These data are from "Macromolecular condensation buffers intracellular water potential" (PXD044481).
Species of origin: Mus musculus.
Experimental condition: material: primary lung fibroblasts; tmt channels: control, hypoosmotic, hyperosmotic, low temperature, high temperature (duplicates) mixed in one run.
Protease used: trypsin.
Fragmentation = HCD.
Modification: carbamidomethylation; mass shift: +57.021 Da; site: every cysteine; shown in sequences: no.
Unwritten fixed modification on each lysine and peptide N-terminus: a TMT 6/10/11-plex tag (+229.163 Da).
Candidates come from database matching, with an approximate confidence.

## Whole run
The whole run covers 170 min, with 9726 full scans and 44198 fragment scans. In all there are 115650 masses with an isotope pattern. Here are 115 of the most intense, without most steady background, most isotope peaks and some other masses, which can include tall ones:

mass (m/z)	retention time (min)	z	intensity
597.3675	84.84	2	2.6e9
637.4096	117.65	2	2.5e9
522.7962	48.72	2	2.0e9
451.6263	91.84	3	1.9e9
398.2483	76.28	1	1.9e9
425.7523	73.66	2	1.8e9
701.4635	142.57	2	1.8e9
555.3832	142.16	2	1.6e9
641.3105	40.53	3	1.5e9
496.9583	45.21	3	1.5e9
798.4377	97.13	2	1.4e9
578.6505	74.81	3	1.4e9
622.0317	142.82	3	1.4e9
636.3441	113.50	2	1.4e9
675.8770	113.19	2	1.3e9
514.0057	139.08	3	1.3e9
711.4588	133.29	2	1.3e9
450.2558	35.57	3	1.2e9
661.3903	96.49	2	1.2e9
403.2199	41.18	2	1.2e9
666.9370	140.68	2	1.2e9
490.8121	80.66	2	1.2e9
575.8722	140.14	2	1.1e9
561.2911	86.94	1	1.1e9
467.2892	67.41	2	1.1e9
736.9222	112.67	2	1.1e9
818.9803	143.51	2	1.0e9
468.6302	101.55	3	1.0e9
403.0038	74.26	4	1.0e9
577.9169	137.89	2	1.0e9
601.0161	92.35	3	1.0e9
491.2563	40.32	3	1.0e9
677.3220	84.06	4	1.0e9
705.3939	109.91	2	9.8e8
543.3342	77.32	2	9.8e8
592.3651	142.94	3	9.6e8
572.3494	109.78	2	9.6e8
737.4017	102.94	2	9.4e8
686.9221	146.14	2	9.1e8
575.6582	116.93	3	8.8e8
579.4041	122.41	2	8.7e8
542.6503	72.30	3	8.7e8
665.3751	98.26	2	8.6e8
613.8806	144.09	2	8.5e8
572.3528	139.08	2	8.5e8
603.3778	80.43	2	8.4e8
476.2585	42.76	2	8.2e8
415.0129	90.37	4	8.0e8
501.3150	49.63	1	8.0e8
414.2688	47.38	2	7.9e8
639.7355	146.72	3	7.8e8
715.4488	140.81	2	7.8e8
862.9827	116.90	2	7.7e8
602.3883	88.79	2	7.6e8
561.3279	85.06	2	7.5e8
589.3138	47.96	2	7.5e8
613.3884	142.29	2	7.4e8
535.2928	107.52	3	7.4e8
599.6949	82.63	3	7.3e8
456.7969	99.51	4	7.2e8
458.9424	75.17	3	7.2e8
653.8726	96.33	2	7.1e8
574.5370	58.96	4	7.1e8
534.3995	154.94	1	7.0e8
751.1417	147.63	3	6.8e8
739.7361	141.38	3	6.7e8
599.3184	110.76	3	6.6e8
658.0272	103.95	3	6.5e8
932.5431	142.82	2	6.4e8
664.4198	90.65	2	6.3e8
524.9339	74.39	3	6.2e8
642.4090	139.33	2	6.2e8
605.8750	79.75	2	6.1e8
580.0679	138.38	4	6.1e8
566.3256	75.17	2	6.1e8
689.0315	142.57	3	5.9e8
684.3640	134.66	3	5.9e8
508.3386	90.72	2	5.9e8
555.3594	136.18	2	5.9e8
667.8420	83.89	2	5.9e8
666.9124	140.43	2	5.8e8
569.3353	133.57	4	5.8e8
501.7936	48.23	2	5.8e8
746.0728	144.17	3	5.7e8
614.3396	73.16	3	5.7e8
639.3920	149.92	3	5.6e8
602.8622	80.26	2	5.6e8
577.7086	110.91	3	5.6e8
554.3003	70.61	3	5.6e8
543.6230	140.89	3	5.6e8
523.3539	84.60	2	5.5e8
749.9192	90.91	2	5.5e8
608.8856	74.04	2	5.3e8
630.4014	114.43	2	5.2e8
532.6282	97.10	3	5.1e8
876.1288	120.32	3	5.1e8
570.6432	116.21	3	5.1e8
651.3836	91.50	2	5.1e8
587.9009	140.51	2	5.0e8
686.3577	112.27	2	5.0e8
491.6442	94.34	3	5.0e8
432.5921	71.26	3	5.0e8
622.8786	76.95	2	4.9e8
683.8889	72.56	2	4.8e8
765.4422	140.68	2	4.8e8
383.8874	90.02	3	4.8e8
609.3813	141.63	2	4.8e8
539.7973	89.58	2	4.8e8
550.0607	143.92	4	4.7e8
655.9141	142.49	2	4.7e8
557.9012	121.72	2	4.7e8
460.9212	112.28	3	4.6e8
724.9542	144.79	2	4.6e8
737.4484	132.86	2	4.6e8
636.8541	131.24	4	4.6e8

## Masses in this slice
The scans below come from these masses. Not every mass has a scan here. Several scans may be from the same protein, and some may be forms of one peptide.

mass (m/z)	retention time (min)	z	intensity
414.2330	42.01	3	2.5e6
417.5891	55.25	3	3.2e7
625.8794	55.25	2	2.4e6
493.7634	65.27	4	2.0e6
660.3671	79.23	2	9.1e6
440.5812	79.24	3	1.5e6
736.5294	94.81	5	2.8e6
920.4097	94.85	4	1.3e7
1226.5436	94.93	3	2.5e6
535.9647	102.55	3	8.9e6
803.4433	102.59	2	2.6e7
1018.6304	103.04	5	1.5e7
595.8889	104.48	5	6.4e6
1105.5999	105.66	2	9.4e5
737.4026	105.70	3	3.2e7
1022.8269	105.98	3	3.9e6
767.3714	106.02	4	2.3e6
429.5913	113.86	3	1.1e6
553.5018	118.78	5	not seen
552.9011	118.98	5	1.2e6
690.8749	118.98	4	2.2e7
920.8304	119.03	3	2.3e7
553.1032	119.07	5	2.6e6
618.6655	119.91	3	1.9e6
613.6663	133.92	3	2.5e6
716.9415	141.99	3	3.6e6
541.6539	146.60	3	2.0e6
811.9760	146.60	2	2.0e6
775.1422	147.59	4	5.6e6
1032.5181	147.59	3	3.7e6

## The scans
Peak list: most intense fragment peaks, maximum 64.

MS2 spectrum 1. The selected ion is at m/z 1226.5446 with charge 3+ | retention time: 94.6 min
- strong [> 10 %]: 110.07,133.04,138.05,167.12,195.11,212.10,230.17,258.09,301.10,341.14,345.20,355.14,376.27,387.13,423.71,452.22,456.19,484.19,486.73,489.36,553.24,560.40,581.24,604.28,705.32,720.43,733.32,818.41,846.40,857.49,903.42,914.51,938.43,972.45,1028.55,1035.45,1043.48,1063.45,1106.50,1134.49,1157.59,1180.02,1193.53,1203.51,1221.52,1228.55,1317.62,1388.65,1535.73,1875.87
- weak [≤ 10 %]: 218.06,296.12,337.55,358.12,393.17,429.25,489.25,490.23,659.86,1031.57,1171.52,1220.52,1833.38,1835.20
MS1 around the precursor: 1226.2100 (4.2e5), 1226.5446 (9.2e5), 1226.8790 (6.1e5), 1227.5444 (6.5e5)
Peptide call: DGSDELGCASPPPCEPNEFACENGHCALK selected as M+1
Probability: 99%
Peak identities: y1 = 376.27, y2 = 489.36, y3 = 560.40, y4 = 720.43, y5 = 857.49, y5++ = 429.25, y6 = 914.51, y7 = 1028.55, y8 = 1157.59, y9 = 1317.62, y10 = 1388.65, y11 = 1535.73, y14 = 1875.87, y14++ = 938.43, y18++ = 1180.02, y19++ = 1228.55, b1 = 345.20, b3 = 489.25, b4 = 604.28, b5 = 733.32, b6 = 846.40, b7 = 903.42, b8 = 1063.45, b9 = 1134.49, b10 = 1221.52, y18-NH3++ = 1171.52, b10-H2O = 1203.51, a5 = 705.32, a6 = 818.41, a8 = 1035.45, a9 = 1106.50, a10 = 1193.53, p-NH3+++ = 1220.52, int PP-CO = 167.12, int PP = 195.11, int PN = 212.10, int GC = 218.06, int PC = 258.09, int EPN = 341.14, int PPC = 355.14, int PCE = 387.13, int PPCE = 484.19, int PPPCE = 581.24, imm. H = 110.07, imm. C(cam) = 133.04, cleaved tag = 230.17

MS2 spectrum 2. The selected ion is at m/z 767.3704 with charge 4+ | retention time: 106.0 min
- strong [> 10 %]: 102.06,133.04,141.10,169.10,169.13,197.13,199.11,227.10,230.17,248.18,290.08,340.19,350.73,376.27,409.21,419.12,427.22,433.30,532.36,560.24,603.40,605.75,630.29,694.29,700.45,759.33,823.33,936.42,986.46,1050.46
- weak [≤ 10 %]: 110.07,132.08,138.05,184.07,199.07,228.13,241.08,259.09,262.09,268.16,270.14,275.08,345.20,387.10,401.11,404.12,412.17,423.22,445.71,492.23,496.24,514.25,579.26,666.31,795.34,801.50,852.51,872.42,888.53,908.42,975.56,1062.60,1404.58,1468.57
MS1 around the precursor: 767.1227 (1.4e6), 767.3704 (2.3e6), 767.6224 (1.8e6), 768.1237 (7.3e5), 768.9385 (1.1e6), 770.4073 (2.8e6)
Peptide call: DM(+15.99)SDELNCEEPVPELSSSTPAVGK selected as M+1
Probability: 99%
Peak identities: y1 = 376.27, y2 = 433.30, y3 = 532.36, y4 = 603.40, y5 = 700.45, y5++ = 350.73, y6 = 801.50, y7 = 888.53, y8 = 975.56, y9 = 1062.60, b1 = 345.20, b2 = 492.23, b3 = 579.26, b4 = 694.29, b5 = 823.33, b6 = 936.42, b7 = 1050.46, b10 = 1468.57, b4-CH4SO = 630.29, b5-CH4SO = 759.33, b6-CH4SO = 872.42, b7-CH4SO = 986.46, b10-CH4SO = 1404.58, a5 = 795.34, a6 = 908.42, int PA-CO = 141.10, int PA = 169.10, int PV-CO = 169.13, int PV = 197.13, int TP = 199.11, int EP = 227.10, int LN = 228.13, int EE-H2O = 241.08, int EE = 259.09, int CE-CO = 262.09, int PAV = 268.16, int TPA = 270.14, int NC = 275.08, int CE = 290.08, int PEL = 340.19, int CEE-H2O = 401.11, int NCE = 404.12, int CEE = 419.12, int EPVP = 423.22, int PELS = 427.22, int PELSS = 514.25, imm. E = 102.06, imm. C(cam) = 133.04, cleaved tag = 230.17

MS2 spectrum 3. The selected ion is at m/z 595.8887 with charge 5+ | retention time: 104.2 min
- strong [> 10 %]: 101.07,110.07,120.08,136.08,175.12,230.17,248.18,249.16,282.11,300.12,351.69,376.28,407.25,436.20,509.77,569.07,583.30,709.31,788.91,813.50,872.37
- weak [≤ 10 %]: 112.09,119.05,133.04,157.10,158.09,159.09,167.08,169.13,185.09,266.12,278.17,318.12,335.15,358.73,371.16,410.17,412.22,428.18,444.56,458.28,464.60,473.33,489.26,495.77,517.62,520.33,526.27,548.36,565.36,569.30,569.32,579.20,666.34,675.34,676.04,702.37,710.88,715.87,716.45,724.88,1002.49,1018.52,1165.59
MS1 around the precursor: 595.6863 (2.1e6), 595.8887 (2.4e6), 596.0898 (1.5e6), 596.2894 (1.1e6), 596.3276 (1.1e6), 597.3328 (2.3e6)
Peptide call: HQGSELHFPSVQPSDAGVYICTCR selected as M+1
Probability: 90%
Peak identities: y1 = 175.12, y2 = 335.15, y3 = 436.20, y5 = 709.31, y6 = 872.37, b7 = 1018.52, b7++ = 509.77, b8 = 1165.59, b8++ = 583.30, b10++ = 675.34, b11++ = 724.88, b12++ = 788.91, b12+++ = 526.27, b17++ = 1002.49, y1-NH3 = 158.09, y2-NH3 = 318.12, y4-NH3 = 579.20, y6-NH3++ = 428.18, b10-H2O++ = 666.34, b11-H2O++ = 715.87, int GV = 157.10, int PS-H2O = 167.08, int PS = 185.09, int PSD-H2O = 282.11, int PSD = 300.12, int PSDA = 371.16, int PSVQ = 412.22, imm. Q = 101.07, imm. H = 110.07, imm. R-NH3 = 112.09, imm. F = 120.08, imm. C(cam) = 133.04, imm. Y = 136.08, cleaved tag = 230.17

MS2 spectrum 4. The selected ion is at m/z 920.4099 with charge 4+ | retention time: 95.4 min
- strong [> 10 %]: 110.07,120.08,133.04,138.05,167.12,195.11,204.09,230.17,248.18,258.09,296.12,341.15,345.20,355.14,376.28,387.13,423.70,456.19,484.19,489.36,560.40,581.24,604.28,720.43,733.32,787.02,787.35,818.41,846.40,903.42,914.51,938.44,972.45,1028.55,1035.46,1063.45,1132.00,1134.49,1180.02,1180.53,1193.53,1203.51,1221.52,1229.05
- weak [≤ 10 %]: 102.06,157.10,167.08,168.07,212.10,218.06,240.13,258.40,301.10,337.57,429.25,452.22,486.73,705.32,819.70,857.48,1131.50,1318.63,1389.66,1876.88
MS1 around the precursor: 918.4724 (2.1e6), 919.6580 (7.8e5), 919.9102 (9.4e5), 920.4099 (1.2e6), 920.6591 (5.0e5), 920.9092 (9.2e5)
Peptide call: DGSDELGCASPPPCEPNEFACENGHCALK selected as M+2
Probability: 98%
Peak identities: y1 = 376.28, y2 = 489.36, y3 = 560.40, y4 = 720.43, y5 = 857.48, y5++ = 429.25, y6 = 914.51, y7 = 1028.55, y14++ = 938.44, y17++ = 1131.50, y18++ = 1180.02, y18+++ = 787.02, b1 = 345.20, b4 = 604.28, b5 = 733.32, b6 = 846.40, b7 = 903.42, b8 = 1063.45, b9 = 1134.49, b10 = 1221.52, b10-H2O = 1203.51, a5 = 705.32, a6 = 818.41, a8 = 1035.46, a10 = 1193.53, int PP-CO = 167.12, int PP = 195.11, int PN = 212.10, int GC = 218.06, int PC = 258.09, int EPN = 341.15, int PPC = 355.14, int PCE = 387.13, int PPCE = 484.19, int PPPCE = 581.24, imm. E = 102.06, imm. H = 110.07, imm. F = 120.08, imm. C(cam) = 133.04, cleaved tag = 230.17, y18+++ 13C = 787.35, y17++ 13C = 1132.00, y18++ 13C = 1180.53

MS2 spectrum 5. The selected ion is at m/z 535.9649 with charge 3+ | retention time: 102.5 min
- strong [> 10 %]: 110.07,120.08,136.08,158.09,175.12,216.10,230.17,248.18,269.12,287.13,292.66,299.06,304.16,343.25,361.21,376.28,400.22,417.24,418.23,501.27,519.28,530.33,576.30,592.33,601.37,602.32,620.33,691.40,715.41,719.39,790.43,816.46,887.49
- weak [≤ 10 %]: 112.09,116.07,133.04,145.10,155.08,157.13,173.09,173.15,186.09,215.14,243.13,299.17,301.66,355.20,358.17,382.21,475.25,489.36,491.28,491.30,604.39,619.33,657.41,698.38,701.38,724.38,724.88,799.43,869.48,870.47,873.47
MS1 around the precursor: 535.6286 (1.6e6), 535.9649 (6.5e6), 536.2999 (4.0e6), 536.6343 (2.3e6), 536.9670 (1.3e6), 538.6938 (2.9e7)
Peptide call: MGTTVATNALLER
Probability: 99%
Peak identities: y1 = 175.12, y2 = 304.16, y3 = 417.24, y4 = 530.33, y5 = 601.37, y6 = 715.41, y7 = 816.46, y8 = 887.49, b1 = 361.21, b2 = 418.23, b3 = 519.28, b4 = 620.33, b5 = 719.39, b6 = 790.43, y1-NH3 = 158.09, y2-NH3 = 287.13, y6-NH3 = 698.38, y7-NH3 = 799.43, y8-H2O = 869.48, y8-NH3 = 870.47, b2-H2O = 400.22, b3-H2O = 501.27, b4-H2O = 602.32, b5-H2O = 701.38, b7-H2O = 873.47, a3 = 491.28, a4 = 592.33, a5 = 691.40, int AT-CO = 145.10, int AT-H2O = 155.08, int AT = 173.09, int NA = 186.09, int LE-CO = 215.14, int TN = 216.10, int LE = 243.13, int NAL = 299.17, int ATNA = 358.17, imm. R-NH3 = 112.09, cleaved tag = 230.17

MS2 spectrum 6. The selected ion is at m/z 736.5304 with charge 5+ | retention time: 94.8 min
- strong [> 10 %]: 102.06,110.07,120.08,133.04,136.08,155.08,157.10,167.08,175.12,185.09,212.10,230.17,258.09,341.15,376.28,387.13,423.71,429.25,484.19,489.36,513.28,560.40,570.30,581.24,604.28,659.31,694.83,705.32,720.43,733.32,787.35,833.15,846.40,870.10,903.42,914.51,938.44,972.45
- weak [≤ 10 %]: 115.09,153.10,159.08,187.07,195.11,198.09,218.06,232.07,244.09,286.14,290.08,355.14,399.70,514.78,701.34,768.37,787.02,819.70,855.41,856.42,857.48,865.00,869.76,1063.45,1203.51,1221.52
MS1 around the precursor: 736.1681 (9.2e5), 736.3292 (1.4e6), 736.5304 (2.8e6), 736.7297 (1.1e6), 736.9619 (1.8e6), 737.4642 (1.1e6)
Peptide call: DGSDELGCASPPPCEPNEFACENGHCALK selected as M+2
Probability: 99%
Peak identities: y1 = 376.28, y2 = 489.36, y3 = 560.40, y4 = 720.43, y5 = 857.48, y5++ = 429.25, y6 = 914.51, y7++ = 514.78, y9++ = 659.31, y10++ = 694.83, y11++ = 768.37, y14++ = 938.44, y18+++ = 787.02, b4 = 604.28, b5 = 733.32, b6 = 846.40, b7 = 903.42, b8 = 1063.45, b10 = 1221.52, y8-H2O++ = 570.30, b10-H2O = 1203.51, a5 = 705.32, int SP-CO = 157.10, int AS = 159.08, int SP-H2O = 167.08, int SP = 185.09, int PP = 195.11, int PN = 212.10, int GC = 218.06, int CA = 232.07, int NE = 244.09, int PC = 258.09, int CE = 290.08, int EPN = 341.15, int PPC = 355.14, int PCE = 387.13, int PPCE = 484.19, int PPPCE = 581.24, imm. E = 102.06, imm. H = 110.07, imm. F = 120.08, imm. C(cam) = 133.04, cleaved tag = 230.17, y18+++ 13C = 787.35

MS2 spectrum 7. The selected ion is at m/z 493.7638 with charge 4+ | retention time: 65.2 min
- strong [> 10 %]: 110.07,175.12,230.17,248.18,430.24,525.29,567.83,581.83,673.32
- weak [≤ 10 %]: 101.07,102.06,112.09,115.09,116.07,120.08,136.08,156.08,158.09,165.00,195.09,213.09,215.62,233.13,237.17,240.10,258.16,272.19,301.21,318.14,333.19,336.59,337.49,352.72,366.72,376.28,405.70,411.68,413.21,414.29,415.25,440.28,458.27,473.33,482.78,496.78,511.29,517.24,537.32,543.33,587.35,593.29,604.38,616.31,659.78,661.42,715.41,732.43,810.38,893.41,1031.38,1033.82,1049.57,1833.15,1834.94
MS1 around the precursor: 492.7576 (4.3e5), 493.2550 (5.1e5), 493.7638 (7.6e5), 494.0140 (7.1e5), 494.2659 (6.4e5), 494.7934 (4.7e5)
Peptide call: RAFQPYGLHGGEPGTR
Probability: 99%
Peak identities: y1 = 175.12, y3 = 333.19, y4 = 430.24, y4++ = 215.62, y6 = 616.31, y7 = 673.32, y8 = 810.38, y8++ = 405.70, b3 = 604.38, b4 = 732.43, b4++ = 366.72, b5++ = 415.25, b6++ = 496.78, b7 = 1049.57, b7++ = 525.29, b8++ = 581.83, y1-NH3 = 158.09, y2-H2O = 258.16, y4-NH3 = 413.21, b2-NH3 = 440.28, b3-NH3 = 587.35, b4-NH3 = 715.41, int HG = 195.09, int PYG = 318.14, imm. Q = 101.07, imm. E = 102.06, imm. H = 110.07, imm. R-NH3 = 112.09, imm. F = 120.08, imm. Y = 136.08, cleaved tag = 230.17

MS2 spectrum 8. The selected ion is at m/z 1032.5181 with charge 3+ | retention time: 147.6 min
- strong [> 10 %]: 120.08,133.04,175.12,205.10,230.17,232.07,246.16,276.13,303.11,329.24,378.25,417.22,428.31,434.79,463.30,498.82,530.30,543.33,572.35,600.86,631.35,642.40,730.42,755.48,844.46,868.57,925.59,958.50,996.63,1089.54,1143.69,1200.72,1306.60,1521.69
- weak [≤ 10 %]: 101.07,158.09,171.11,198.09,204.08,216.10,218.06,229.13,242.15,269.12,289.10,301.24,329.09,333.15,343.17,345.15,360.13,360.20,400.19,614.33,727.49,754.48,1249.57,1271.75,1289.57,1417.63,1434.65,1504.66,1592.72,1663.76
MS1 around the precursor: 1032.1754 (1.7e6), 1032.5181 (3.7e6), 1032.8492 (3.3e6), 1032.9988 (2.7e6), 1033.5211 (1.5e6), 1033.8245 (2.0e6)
Peptide call: VVDVILGAFGACAASQGCMNNVTLGNAR selected as M+1
Probability: 99%
Peak identities: y1 = 175.12, y2 = 246.16, y3 = 360.20, y4 = 417.22, y5 = 530.30, y6 = 631.35, y7 = 730.42, y8 = 844.46, y9 = 958.50, y10 = 1089.54, y11 = 1249.57, y12 = 1306.60, y13 = 1434.65, y14 = 1521.69, y15 = 1592.72, y16 = 1663.76, b1 = 329.24, b2 = 428.31, b3 = 543.33, b4 = 642.40, b5 = 755.48, b6 = 868.57, b7 = 925.59, b8 = 996.63, b9 = 1143.69, b10 = 1200.72, b11 = 1271.75, y1-NH3 = 158.09, y2-NH3 = 229.13, y3-NH3 = 343.17, y4-NH3 = 400.19, y6-NH3 = 614.33, y12-NH3 = 1289.57, y13-NH3 = 1417.63, y14-NH3 = 1504.66, a1 = 301.24, a5 = 727.49, int LG = 171.11, int SQ-H2O = 198.09, int AC-CO = 204.08, int FG = 205.10, int SQ = 216.10, int GC = 218.06, int AC = 232.07, int LGA = 242.15, int GAF = 276.13, int GAC = 289.10, int ACA = 303.11, int GAFG = 333.15, int MNN = 360.13, imm. Q = 101.07, imm. F = 120.08, imm. C(cam) = 133.04, cleaved tag = 230.17

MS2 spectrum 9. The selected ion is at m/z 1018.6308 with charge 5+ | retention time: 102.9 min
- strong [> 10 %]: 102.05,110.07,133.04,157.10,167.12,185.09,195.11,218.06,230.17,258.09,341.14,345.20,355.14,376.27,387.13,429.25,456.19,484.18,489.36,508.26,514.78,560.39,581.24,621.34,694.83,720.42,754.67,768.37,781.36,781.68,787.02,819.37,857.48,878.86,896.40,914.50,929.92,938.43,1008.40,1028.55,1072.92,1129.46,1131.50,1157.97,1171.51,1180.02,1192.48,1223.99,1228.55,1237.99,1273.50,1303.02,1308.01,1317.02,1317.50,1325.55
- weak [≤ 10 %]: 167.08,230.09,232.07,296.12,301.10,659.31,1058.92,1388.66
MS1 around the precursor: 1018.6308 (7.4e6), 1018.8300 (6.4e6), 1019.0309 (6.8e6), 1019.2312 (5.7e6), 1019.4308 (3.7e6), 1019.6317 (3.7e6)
Peptide call: DYLCDGQEDCRDGSDELGCASPPPCEPNEFACENGHCALK selected as M+1
Probability: 99%
Peak identities: y1 = 376.27, y2 = 489.36, y3 = 560.39, y4 = 720.42, y5 = 857.48, y5++ = 429.25, y6 = 914.50, y7 = 1028.55, y7++ = 514.78, y9++ = 659.31, y10 = 1388.66, y10++ = 694.83, y11++ = 768.37, y14++ = 938.43, y17++ = 1131.50, y17+++ = 754.67, y18++ = 1180.02, y18+++ = 787.02, y19++ = 1228.55, y19+++ = 819.37, b1 = 345.20, b2 = 508.26, b3 = 621.34, b5 = 896.40, b9 = 1325.55, b12++ = 878.86, b15++ = 1008.40, b16++ = 1072.92, b17++ = 1129.46, b18++ = 1157.97, b19++ = 1237.99, b20++ = 1273.50, b21++ = 1317.02, y14-NH3++ = 929.92, y18-NH3++ = 1171.51, b21-H2O++ = 1308.01, int SP-CO = 157.10, int SP-H2O = 167.08, int PP-CO = 167.12, int SP = 185.09, int PP = 195.11, int GC = 218.06, int PC-CO = 230.09, int CA = 232.07, int PC = 258.09, int EPN = 341.14, int PPC = 355.14, int PCE = 387.13, int PPCE = 484.18, int PPPCE = 581.24, imm. E = 102.05, imm. H = 110.07, imm. C(cam) = 133.04, cleaved tag = 230.17

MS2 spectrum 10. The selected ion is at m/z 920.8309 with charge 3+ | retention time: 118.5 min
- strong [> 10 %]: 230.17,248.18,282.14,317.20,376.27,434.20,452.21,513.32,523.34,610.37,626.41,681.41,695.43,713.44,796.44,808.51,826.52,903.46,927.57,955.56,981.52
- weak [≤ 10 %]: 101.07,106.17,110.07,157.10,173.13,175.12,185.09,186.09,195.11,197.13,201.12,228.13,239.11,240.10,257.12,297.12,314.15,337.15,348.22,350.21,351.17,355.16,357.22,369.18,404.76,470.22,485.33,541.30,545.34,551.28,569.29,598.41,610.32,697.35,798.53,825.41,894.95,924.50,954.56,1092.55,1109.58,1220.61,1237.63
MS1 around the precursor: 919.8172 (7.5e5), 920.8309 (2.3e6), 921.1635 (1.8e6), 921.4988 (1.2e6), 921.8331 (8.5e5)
Peptide call: SPVISIEPPSSTVQQGQDASFK
Probability: 99%
Peak identities: y1 = 376.27, y2 = 523.34, y3 = 610.37, y4 = 681.41, y5 = 796.44, y6 = 924.50, y7 = 981.52, y8 = 1109.58, y9 = 1237.63, y15++ = 903.46, b1 = 317.20, b3 = 513.32, b4 = 626.41, b5 = 713.44, b6 = 826.52, b7 = 955.56, y8-NH3 = 1092.55, y9-NH3 = 1220.61, y9-H2O++ = 610.32, y15-NH3++ = 894.95, b5-H2O = 695.43, b6-H2O = 808.51, a3 = 485.33, a4 = 598.41, a6 = 798.53, a7 = 927.57, int PS-CO = 157.10, int IS-CO = 173.13, int PS = 185.09, int QG = 186.09, int PP = 195.11, int PV = 197.13, int IS = 201.12, int VQ = 228.13, int QQ = 257.12, int PPS = 282.14, int QQG = 314.15, int PPSS = 369.18, int PPSST = 470.22, int PPSSTV = 569.29, imm. Q = 101.07, cleaved tag = 230.17

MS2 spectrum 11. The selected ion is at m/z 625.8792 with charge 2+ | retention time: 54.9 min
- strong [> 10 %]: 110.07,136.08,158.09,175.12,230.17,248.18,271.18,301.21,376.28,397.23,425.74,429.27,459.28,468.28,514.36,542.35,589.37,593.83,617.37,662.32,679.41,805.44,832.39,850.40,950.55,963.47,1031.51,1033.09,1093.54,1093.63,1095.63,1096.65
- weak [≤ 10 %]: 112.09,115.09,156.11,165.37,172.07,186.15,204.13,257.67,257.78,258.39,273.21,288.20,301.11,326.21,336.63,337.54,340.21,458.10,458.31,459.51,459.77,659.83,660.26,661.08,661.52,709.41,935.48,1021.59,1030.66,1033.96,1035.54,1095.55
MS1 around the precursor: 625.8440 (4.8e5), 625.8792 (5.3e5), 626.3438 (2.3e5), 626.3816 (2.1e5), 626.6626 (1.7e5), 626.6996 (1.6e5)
Peptide call: AQIHNGILR
Probability: 99%
Peak identities: y1 = 175.12, y2 = 288.20, y4 = 458.31, y6 = 709.41, y8 = 950.55, b1 = 301.21, b2 = 429.27, b3 = 542.35, b4 = 679.41, b4++ = 340.21, b5++ = 397.23, b6++ = 425.74, y1-NH3 = 158.09, y2-NH3 = 271.18, a1 = 273.21, a3 = 514.36, p-NH3++ = 617.37, imm. H = 110.07, imm. R-NH3 = 112.09, cleaved tag = 230.17
Another precursor seems to contribute: SETDTSLIR (2+, m/z 625.84): y5 = 589.37, b4 = 662.32, y7 = 805.44, b6 = 850.40

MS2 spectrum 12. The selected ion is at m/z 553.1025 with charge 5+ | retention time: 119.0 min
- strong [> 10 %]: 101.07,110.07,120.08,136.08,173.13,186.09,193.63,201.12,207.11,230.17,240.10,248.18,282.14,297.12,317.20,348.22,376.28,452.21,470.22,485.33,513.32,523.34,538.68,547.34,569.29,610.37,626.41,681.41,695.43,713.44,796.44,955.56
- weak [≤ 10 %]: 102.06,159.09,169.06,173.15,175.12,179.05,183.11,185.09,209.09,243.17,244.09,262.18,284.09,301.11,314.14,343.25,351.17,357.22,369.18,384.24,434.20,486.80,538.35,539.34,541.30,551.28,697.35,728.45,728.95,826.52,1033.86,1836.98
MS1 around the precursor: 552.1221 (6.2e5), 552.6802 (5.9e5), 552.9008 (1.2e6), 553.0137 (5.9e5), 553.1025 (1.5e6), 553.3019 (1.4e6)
Peptide call: SPVISIEPPSSTVQQGQDASFK selected as M+1
Probability: 98%
Peak identities: y1 = 376.28, y2 = 523.34, y2++ = 262.18, y3 = 610.37, y4 = 681.41, y5 = 796.44, b1 = 317.20, b3 = 513.32, b4 = 626.41, b5 = 713.44, b6 = 826.52, b7 = 955.56, b16 = 1836.98, b5-H2O = 695.43, a3 = 485.33, int IS-CO = 173.13, int IS-H2O = 183.11, int PS = 185.09, int QG = 186.09, int IS = 201.12, int QD = 244.09, int PPS = 282.14, int GQD = 301.11, int QQG = 314.14, int PPSS = 369.18, int PPSST = 470.22, int PPSSTV = 569.29, imm. Q = 101.07, imm. E = 102.06, imm. F = 120.08, cleaved tag = 230.17

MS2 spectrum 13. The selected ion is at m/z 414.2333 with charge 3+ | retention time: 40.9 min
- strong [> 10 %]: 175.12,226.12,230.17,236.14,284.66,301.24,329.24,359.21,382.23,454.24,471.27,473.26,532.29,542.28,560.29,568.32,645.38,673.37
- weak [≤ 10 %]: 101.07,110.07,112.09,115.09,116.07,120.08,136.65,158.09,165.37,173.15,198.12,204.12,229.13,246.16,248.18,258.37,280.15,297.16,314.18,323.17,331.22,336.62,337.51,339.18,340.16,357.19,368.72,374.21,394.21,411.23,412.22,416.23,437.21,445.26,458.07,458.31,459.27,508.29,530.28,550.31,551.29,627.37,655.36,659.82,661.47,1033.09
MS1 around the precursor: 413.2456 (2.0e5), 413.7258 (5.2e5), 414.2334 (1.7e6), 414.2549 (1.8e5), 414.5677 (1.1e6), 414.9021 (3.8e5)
Peptide call: EGGSLPPQAR
Probability: 99%
Peak identities: y1 = 175.12, y2 = 246.16, y3 = 374.21, y4 = 471.27, y4++ = 236.14, y5 = 568.32, y5++ = 284.66, b1 = 359.21, b2 = 416.23, b3 = 473.26, b4 = 560.29, b5 = 673.37, y1-NH3 = 158.09, y2-NH3 = 229.13, y3-NH3 = 357.19, y4-NH3 = 454.24, y5-NH3 = 551.29, b4-H2O = 542.28, b5-H2O = 655.36, a1 = 331.22, a3 = 445.26, a4 = 532.29, a5 = 645.38, int PQ-CO = 198.12, int PQ = 226.12, int PQA = 297.16, int PPQ = 323.17, int PPQA = 394.21, imm. Q = 101.07, imm. R-NH3 = 112.09, cleaved tag = 230.17

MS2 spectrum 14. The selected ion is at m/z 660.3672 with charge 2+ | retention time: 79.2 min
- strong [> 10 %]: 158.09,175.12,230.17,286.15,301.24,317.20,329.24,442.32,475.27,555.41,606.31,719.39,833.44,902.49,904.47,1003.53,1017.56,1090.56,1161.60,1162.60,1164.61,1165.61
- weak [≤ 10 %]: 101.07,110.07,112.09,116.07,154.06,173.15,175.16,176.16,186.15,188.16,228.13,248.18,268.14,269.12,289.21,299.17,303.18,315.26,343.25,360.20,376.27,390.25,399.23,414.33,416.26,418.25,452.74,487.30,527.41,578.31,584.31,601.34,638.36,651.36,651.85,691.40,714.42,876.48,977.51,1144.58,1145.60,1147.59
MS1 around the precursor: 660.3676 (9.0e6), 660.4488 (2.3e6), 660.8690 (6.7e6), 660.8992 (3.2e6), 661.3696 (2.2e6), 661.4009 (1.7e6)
Peptide call: STGMLNAIQR
Probability: 99%
Peak identities: y1 = 175.12, y2 = 303.18, y3 = 416.26, y4 = 487.30, y5 = 601.34, y6 = 714.42, y8 = 902.49, y9 = 1003.53, b1 = 317.20, b2 = 418.25, b3 = 475.27, b4 = 606.31, b5 = 719.39, b6 = 833.44, b7 = 904.47, b8 = 1017.56, y1-NH3 = 158.09, y2-NH3 = 286.15, y3-NH3 = 399.23, y5-NH3 = 584.31, a1 = 289.21, a2 = 390.25, a4 = 578.31, a5 = 691.40, a7 = 876.48, p-H2O++ = 651.36, p-NH3++ = 651.85, int LNA = 299.17, imm. Q = 101.07, imm. R-NH3 = 112.09, cleaved tag = 230.17

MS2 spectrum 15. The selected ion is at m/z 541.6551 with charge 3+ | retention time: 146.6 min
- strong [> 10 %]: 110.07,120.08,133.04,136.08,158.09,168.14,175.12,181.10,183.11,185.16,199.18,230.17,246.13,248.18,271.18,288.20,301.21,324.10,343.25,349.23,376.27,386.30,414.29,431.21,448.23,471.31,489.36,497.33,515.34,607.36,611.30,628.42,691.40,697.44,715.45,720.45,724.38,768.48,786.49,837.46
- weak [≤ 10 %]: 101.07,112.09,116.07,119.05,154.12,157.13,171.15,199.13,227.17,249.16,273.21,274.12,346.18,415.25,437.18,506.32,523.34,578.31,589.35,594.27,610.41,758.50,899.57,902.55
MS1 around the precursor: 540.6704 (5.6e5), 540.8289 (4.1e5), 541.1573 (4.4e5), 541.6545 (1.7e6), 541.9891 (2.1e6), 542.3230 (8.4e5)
Peptide call: AITLSALIYCLR
Probability: 99%
Peak identities: y1 = 175.12, y2 = 288.20, y3 = 448.23, y4 = 611.30, y5 = 724.38, y6 = 837.46, b1 = 301.21, b2 = 414.29, b3 = 515.34, b4 = 628.42, b5 = 715.45, b6 = 786.49, b7 = 899.57, y1-NH3 = 158.09, y2-NH3 = 271.18, y3-NH3 = 431.21, y4-NH3 = 594.27, b3-H2O = 497.33, b4-H2O = 610.41, b5-H2O = 697.44, b6-H2O = 768.48, a1 = 273.21, a2 = 386.30, a6 = 758.50, int LI-CO = 199.18, int LI = 227.17, int CL-CO = 246.13, int CL = 274.12, int YC = 324.10, int IYC = 437.18, imm. R-NH3 = 112.09, imm. C(cam) = 133.04, imm. Y = 136.08, cleaved tag = 230.17

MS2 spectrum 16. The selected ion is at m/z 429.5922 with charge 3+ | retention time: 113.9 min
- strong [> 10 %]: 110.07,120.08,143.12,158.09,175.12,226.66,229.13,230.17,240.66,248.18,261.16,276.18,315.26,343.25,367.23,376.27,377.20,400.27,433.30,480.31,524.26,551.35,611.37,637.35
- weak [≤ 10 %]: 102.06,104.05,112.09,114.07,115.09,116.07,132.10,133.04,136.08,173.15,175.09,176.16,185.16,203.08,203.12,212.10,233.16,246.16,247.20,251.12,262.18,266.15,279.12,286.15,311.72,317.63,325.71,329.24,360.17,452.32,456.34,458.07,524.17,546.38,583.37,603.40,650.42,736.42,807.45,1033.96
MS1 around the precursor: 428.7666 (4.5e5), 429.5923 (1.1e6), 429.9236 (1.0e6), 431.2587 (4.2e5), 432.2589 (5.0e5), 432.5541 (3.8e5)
Peptide call: LHAVLFMAR
Probability: 99%
Peak identities: y1 = 175.12, y2 = 246.16, y3 = 377.20, y4 = 524.26, y5 = 637.35, y6 = 736.42, y7 = 807.45, b1 = 343.25, b2 = 480.31, b2++ = 240.66, b3 = 551.35, b3++ = 276.18, b4 = 650.42, b4++ = 325.71, y1-NH3 = 158.09, y2-NH3 = 229.13, y3-NH3 = 360.17, a1 = 315.26, a2 = 452.32, int MA-CO = 175.09, int MA = 203.08, int LF-CO = 233.16, int FM-CO = 251.12, int LF = 261.16, int FM = 279.12, imm. M = 104.05, imm. H = 110.07, imm. R-NH3 = 112.09, imm. F = 120.08, cleaved tag = 230.17

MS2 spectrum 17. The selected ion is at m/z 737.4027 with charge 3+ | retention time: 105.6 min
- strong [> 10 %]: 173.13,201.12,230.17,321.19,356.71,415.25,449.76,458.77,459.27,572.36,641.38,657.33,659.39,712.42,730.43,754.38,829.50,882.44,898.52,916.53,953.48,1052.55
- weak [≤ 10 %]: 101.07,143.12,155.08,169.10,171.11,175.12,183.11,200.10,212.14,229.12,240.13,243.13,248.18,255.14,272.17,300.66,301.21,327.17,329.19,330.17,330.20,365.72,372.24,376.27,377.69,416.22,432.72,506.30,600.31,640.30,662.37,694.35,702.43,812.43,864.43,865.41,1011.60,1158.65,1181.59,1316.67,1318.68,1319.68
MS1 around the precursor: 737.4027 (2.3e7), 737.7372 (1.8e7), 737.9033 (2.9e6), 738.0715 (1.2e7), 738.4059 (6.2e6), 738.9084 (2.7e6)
Peptide call: AASISAVSLEVAQPGPSSGPR
Probability: 99%
Peak identities: y1 = 175.12, y2 = 272.17, y3 = 329.19, y4 = 416.22, y6 = 600.31, y6++ = 300.66, y7 = 657.33, y8 = 754.38, y8++ = 377.69, y9 = 882.44, y10 = 953.48, y11 = 1052.55, y12 = 1181.59, b1 = 301.21, b2 = 372.24, b3 = 459.27, b4 = 572.36, b5 = 659.39, b6 = 730.43, b7 = 829.50, b8 = 916.53, b10 = 1158.65, y2-NH3 = 255.14, y4-NH3++ = 200.10, y7-NH3 = 640.30, y9-H2O = 864.43, y9-NH3 = 865.41, y9-H2O++ = 432.72, b5-H2O = 641.38, b6-H2O = 712.42, b8-H2O = 898.52, b9-H2O = 1011.60, a6 = 702.43, int AV-CO = 143.12, int PG = 155.08, int AV = 171.11, int SI-CO = 173.13, int SI-H2O = 183.11, int SI = 201.12, int EV = 229.12, int LE = 243.13, int SLE = 330.17, imm. Q = 101.07, cleaved tag = 230.17

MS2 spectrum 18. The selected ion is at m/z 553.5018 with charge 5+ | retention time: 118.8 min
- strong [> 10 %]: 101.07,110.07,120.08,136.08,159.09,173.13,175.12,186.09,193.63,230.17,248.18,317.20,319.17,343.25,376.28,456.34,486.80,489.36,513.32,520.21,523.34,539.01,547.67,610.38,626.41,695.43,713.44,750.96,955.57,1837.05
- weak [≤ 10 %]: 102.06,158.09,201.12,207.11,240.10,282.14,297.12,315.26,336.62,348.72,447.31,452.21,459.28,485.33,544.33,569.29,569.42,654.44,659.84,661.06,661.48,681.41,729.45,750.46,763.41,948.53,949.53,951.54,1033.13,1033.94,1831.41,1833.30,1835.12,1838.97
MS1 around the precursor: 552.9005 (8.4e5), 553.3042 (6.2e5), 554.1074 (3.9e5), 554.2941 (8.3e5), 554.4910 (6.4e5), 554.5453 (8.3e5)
Peptide call: SPVISIEPPSSTVQQGQDASFK selected as M+3
Probability: 80%
Competing matches: other, probability 20%
Peak identities: y1 = 376.28, y2 = 523.34, y3 = 610.38, y4 = 681.41, b1 = 317.20, b3 = 513.32, b4 = 626.41, b5 = 713.44, b7 = 955.57, b5-H2O = 695.43, a3 = 485.33, int PPS = 282.14, int PPSSTV = 569.29, imm. Q = 101.07, imm. E = 102.06, imm. F = 120.08, cleaved tag = 230.17

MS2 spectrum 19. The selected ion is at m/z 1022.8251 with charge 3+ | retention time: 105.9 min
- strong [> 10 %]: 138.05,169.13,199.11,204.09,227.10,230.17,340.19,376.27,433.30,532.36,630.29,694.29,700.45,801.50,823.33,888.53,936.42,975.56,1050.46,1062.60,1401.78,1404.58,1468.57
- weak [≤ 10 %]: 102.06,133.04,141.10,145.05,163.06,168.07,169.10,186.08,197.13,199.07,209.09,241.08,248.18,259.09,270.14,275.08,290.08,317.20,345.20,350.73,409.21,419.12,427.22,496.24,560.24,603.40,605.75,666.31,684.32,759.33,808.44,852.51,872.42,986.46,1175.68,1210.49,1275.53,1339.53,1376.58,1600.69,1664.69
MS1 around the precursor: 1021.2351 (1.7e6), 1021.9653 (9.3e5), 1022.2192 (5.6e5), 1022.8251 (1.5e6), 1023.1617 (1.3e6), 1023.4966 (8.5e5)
Peptide call: DM(+15.99)SDELNCEEPVPELSSSTPAVGK selected as M+1
Probability: 99%
Peak identities: y1 = 376.27, y2 = 433.30, y3 = 532.36, y4 = 603.40, y5 = 700.45, y5++ = 350.73, y6 = 801.50, y7 = 888.53, y8 = 975.56, y9 = 1062.60, y10 = 1175.68, y12 = 1401.78, b1 = 345.20, b4 = 694.29, b5 = 823.33, b6 = 936.42, b7 = 1050.46, b8 = 1210.49, b9 = 1339.53, b10 = 1468.57, b12 = 1664.69, b4-CH4SO = 630.29, b5-CH4SO = 759.33, b6-CH4SO = 872.42, b7-CH4SO = 986.46, b9-CH4SO = 1275.53, b10-CH4SO = 1404.58, b12-CH4SO = 1600.69, a1 = 317.20, int PA-CO = 141.10, int PA = 169.10, int PV-CO = 169.13, int PV = 197.13, int TP = 199.11, int EP-H2O = 209.09, int EP = 227.10, int EE-H2O = 241.08, int EE = 259.09, int TPA = 270.14, int NC = 275.08, int CE = 290.08, int PEL = 340.19, int CEE = 419.12, int PELS = 427.22, imm. E = 102.06, imm. C(cam) = 133.04, cleaved tag = 230.17

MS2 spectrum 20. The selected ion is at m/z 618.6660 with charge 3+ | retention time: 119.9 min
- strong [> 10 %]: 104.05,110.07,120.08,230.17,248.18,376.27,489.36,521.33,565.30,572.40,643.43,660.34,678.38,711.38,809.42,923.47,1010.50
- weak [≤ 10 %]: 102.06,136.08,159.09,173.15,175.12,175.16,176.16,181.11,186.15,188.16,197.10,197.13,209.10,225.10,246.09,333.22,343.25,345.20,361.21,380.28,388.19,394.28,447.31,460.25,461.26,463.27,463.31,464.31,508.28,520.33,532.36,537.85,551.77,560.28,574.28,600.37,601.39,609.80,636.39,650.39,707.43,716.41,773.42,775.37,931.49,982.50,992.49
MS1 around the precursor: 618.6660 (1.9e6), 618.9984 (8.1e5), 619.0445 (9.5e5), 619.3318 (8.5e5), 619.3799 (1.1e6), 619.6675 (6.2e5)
Peptide call: MFGLMNSHAM(+15.99)LK
Probability: 99%
Peak identities: y1 = 376.27, y2 = 489.36, y3 = 636.39, y4 = 707.43, b1 = 361.21, b2 = 508.28, b3 = 565.30, b4 = 678.38, b5 = 809.42, b6 = 923.47, b7 = 1010.50, b8++ = 574.28, b9++ = 609.80, y3-CH4SO = 572.40, y4-CH4SO = 643.43, b7-H2O = 992.49, a1 = 333.22, a4 = 650.39, a7 = 982.50, int HA-CO = 181.11, int SH-CO = 197.10, int HA = 209.10, int SH = 225.10, int MN = 246.09, imm. M = 104.05, imm. H = 110.07, imm. F = 120.08, cleaved tag = 230.17

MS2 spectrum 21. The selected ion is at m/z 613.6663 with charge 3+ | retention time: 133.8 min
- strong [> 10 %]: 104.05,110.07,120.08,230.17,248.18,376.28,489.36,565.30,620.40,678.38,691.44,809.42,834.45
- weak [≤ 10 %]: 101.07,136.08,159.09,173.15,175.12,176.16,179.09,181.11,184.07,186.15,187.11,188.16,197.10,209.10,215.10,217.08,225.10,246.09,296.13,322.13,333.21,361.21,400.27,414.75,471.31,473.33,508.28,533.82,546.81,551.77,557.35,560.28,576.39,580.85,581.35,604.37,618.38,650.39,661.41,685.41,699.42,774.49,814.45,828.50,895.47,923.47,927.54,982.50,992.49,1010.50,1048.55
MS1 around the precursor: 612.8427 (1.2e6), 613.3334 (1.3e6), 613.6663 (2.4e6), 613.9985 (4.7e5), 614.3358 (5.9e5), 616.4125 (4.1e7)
Peptide call: MFGLMNSHAMLK selected as M+1
Probability: 99%
Peak identities: y1 = 376.28, y2 = 489.36, y3 = 620.40, y4 = 691.44, y5 = 828.50, y5++ = 414.75, b1 = 361.21, b2 = 508.28, b3 = 565.30, b4 = 678.38, b5 = 809.42, b6 = 923.47, b7 = 1010.50, b7-H2O = 992.49, a1 = 333.21, a4 = 650.39, a6 = 895.47, a7 = 982.50, int HA-CO = 181.11, int SH-CO = 197.10, int HA = 209.10, int SH = 225.10, int MN = 246.09, int SHA = 296.13, imm. M = 104.05, imm. H = 110.07, imm. F = 120.08, cleaved tag = 230.17

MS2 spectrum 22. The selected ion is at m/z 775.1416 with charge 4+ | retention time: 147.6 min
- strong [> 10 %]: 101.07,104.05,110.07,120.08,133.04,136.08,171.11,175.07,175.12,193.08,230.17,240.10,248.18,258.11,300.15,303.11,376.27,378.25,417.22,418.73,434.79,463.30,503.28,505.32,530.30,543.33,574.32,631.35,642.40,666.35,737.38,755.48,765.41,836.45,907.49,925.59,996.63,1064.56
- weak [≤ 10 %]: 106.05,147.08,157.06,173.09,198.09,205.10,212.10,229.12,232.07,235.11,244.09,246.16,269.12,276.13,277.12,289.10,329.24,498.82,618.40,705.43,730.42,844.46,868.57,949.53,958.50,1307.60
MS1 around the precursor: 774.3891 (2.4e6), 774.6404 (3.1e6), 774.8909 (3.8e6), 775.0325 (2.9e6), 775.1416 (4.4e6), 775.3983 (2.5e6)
Peptide call: VVDVILGAFGACAASQGCMNNVTLGNAR selected as M+3
Probability: 98%
Peak identities: y1 = 175.12, y2 = 246.16, y4 = 417.22, y5 = 530.30, y6 = 631.35, y7 = 730.42, y8 = 844.46, y9 = 958.50, b1 = 329.24, b3 = 543.33, b4 = 642.40, b5 = 755.48, b6 = 868.57, b7 = 925.59, b8 = 996.63, int LG = 171.11, int FG = 205.10, int AC = 232.07, int GAF = 276.13, int GAC = 289.10, int ACA = 303.11, imm. Q = 101.07, imm. M = 104.05, imm. F = 120.08, imm. C(cam) = 133.04, cleaved tag = 230.17

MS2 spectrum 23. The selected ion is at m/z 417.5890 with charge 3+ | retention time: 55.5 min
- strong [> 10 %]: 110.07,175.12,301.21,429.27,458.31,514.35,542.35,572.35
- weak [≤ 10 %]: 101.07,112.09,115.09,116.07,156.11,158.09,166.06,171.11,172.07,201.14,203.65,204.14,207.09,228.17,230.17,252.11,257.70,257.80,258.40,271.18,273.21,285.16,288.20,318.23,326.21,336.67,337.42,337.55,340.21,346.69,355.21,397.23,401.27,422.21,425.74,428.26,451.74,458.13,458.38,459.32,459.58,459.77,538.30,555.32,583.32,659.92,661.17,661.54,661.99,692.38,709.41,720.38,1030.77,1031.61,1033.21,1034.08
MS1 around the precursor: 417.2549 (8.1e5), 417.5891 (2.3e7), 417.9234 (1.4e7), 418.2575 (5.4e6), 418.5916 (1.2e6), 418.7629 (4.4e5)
The same neutral mass as scan 11, at another charge. Recurring here: scan 11's b3, b4++, b5++, b6++, y1, y2, y4 and y6.
Peptide call: AQIHNGILR
Probability: 99%
Peak identities: y1 = 175.12, y2 = 288.20, y4 = 458.31, y5 = 572.35, y6 = 709.41, y6++ = 355.21, b1 = 301.21, b2 = 429.27, b3 = 542.35, b4++ = 340.21, b5++ = 397.23, b6++ = 425.74, y1-NH3 = 158.09, y2-NH3 = 271.18, y5-NH3 = 555.32, y6-NH3 = 692.38, y6-NH3++ = 346.69, a1 = 273.21, a2 = 401.27, a3 = 514.35, int GI = 171.11, int NG = 172.07, int HN = 252.11, int NGI = 285.16, int IHNG = 422.21, imm. Q = 101.07, imm. H = 110.07, imm. R-NH3 = 112.09, cleaved tag = 230.17

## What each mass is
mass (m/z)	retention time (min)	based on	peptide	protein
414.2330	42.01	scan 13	EGGSLPPQAR	a variant or close relative of Hspg2
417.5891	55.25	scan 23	AQIHNGILR	Hspg2
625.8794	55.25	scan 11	AQIHNGILR	Hspg2
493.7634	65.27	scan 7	RAFQPYGLHGGEPGTR	Oplah
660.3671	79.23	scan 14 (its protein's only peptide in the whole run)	STGMLNAIQR	Tmem168 (rests on one peptide)
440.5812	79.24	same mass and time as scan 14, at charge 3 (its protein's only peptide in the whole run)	STGMLNAIQR	Tmem168 (rests on one peptide)
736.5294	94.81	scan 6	DGSDELGCASPPPCEPNEFACENGHCALK selected as M+2	Hspg2
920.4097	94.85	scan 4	DGSDELGCASPPPCEPNEFACENGHCALK selected as M+2	Hspg2
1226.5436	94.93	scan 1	DGSDELGCASPPPCEPNEFACENGHCALK selected as M+1	Hspg2
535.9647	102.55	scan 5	MGTTVATNALLER	Oplah
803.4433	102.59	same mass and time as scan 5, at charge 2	MGTTVATNALLER	Oplah
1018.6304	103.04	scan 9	DYLCDGQEDCRDGSDELGCASPPPCEPNEFACENGHCALK selected as M+1	Hspg2
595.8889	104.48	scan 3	HQGSELHFPSVQPSDAGVYICTCR selected as M+1	Hspg2
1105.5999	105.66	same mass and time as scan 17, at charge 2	AASISAVSLEVAQPGPSSGPR	a variant or close relative of Hspg2
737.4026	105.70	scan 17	AASISAVSLEVAQPGPSSGPR	a variant or close relative of Hspg2
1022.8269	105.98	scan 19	DM(+15.99)SDELNCEEPVPELSSSTPAVGK selected as M+1	Hspg2
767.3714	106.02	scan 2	DM(+15.99)SDELNCEEPVPELSSSTPAVGK selected as M+1	Hspg2
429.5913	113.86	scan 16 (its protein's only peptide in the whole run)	LHAVLFMAR	Cog1 (rests on one peptide)
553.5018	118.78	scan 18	SPVISIEPPSSTVQQGQDASFK selected as M+3 (uncertain)	Hspg2, if the peptide is right
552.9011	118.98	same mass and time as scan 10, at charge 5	SPVISIEPPSSTVQQGQDASFK	Hspg2
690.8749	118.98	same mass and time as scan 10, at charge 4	SPVISIEPPSSTVQQGQDASFK	Hspg2
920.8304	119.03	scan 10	SPVISIEPPSSTVQQGQDASFK	Hspg2
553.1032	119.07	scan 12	SPVISIEPPSSTVQQGQDASFK selected as M+1	Hspg2
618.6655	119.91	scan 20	MFGLMNSHAM(+15.99)LK	Hspg2
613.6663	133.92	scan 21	MFGLMNSHAMLK selected as M+1	Hspg2
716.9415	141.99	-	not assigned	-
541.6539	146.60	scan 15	AITLSALIYCLR	Oplah
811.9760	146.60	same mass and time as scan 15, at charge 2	AITLSALIYCLR	Oplah
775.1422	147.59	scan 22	VVDVILGAFGACAASQGCMNNVTLGNAR selected as M+3	Oplah
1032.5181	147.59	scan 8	VVDVILGAFGACAASQGCMNNVTLGNAR selected as M+1	Oplah

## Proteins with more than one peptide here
- Scans 1, 2, 3, 4, 6, 9, 10, 11, 12, 13, 17, 19, 20, 21 and 23: 9 peptides of Basement membrane-specific heparan sulfate proteoglycan core protein (Hspg2, Q05793) or of its close relatives. Scan 18 may belong here too.
- Scans 5, 7, 8, 15 and 22: 4 peptides of 5-oxoprolinase (Oplah, Q8K010). These scans cover residues 79-91, 1029-1040, 1086-1113 and 1199-1214 of its 1288 residues.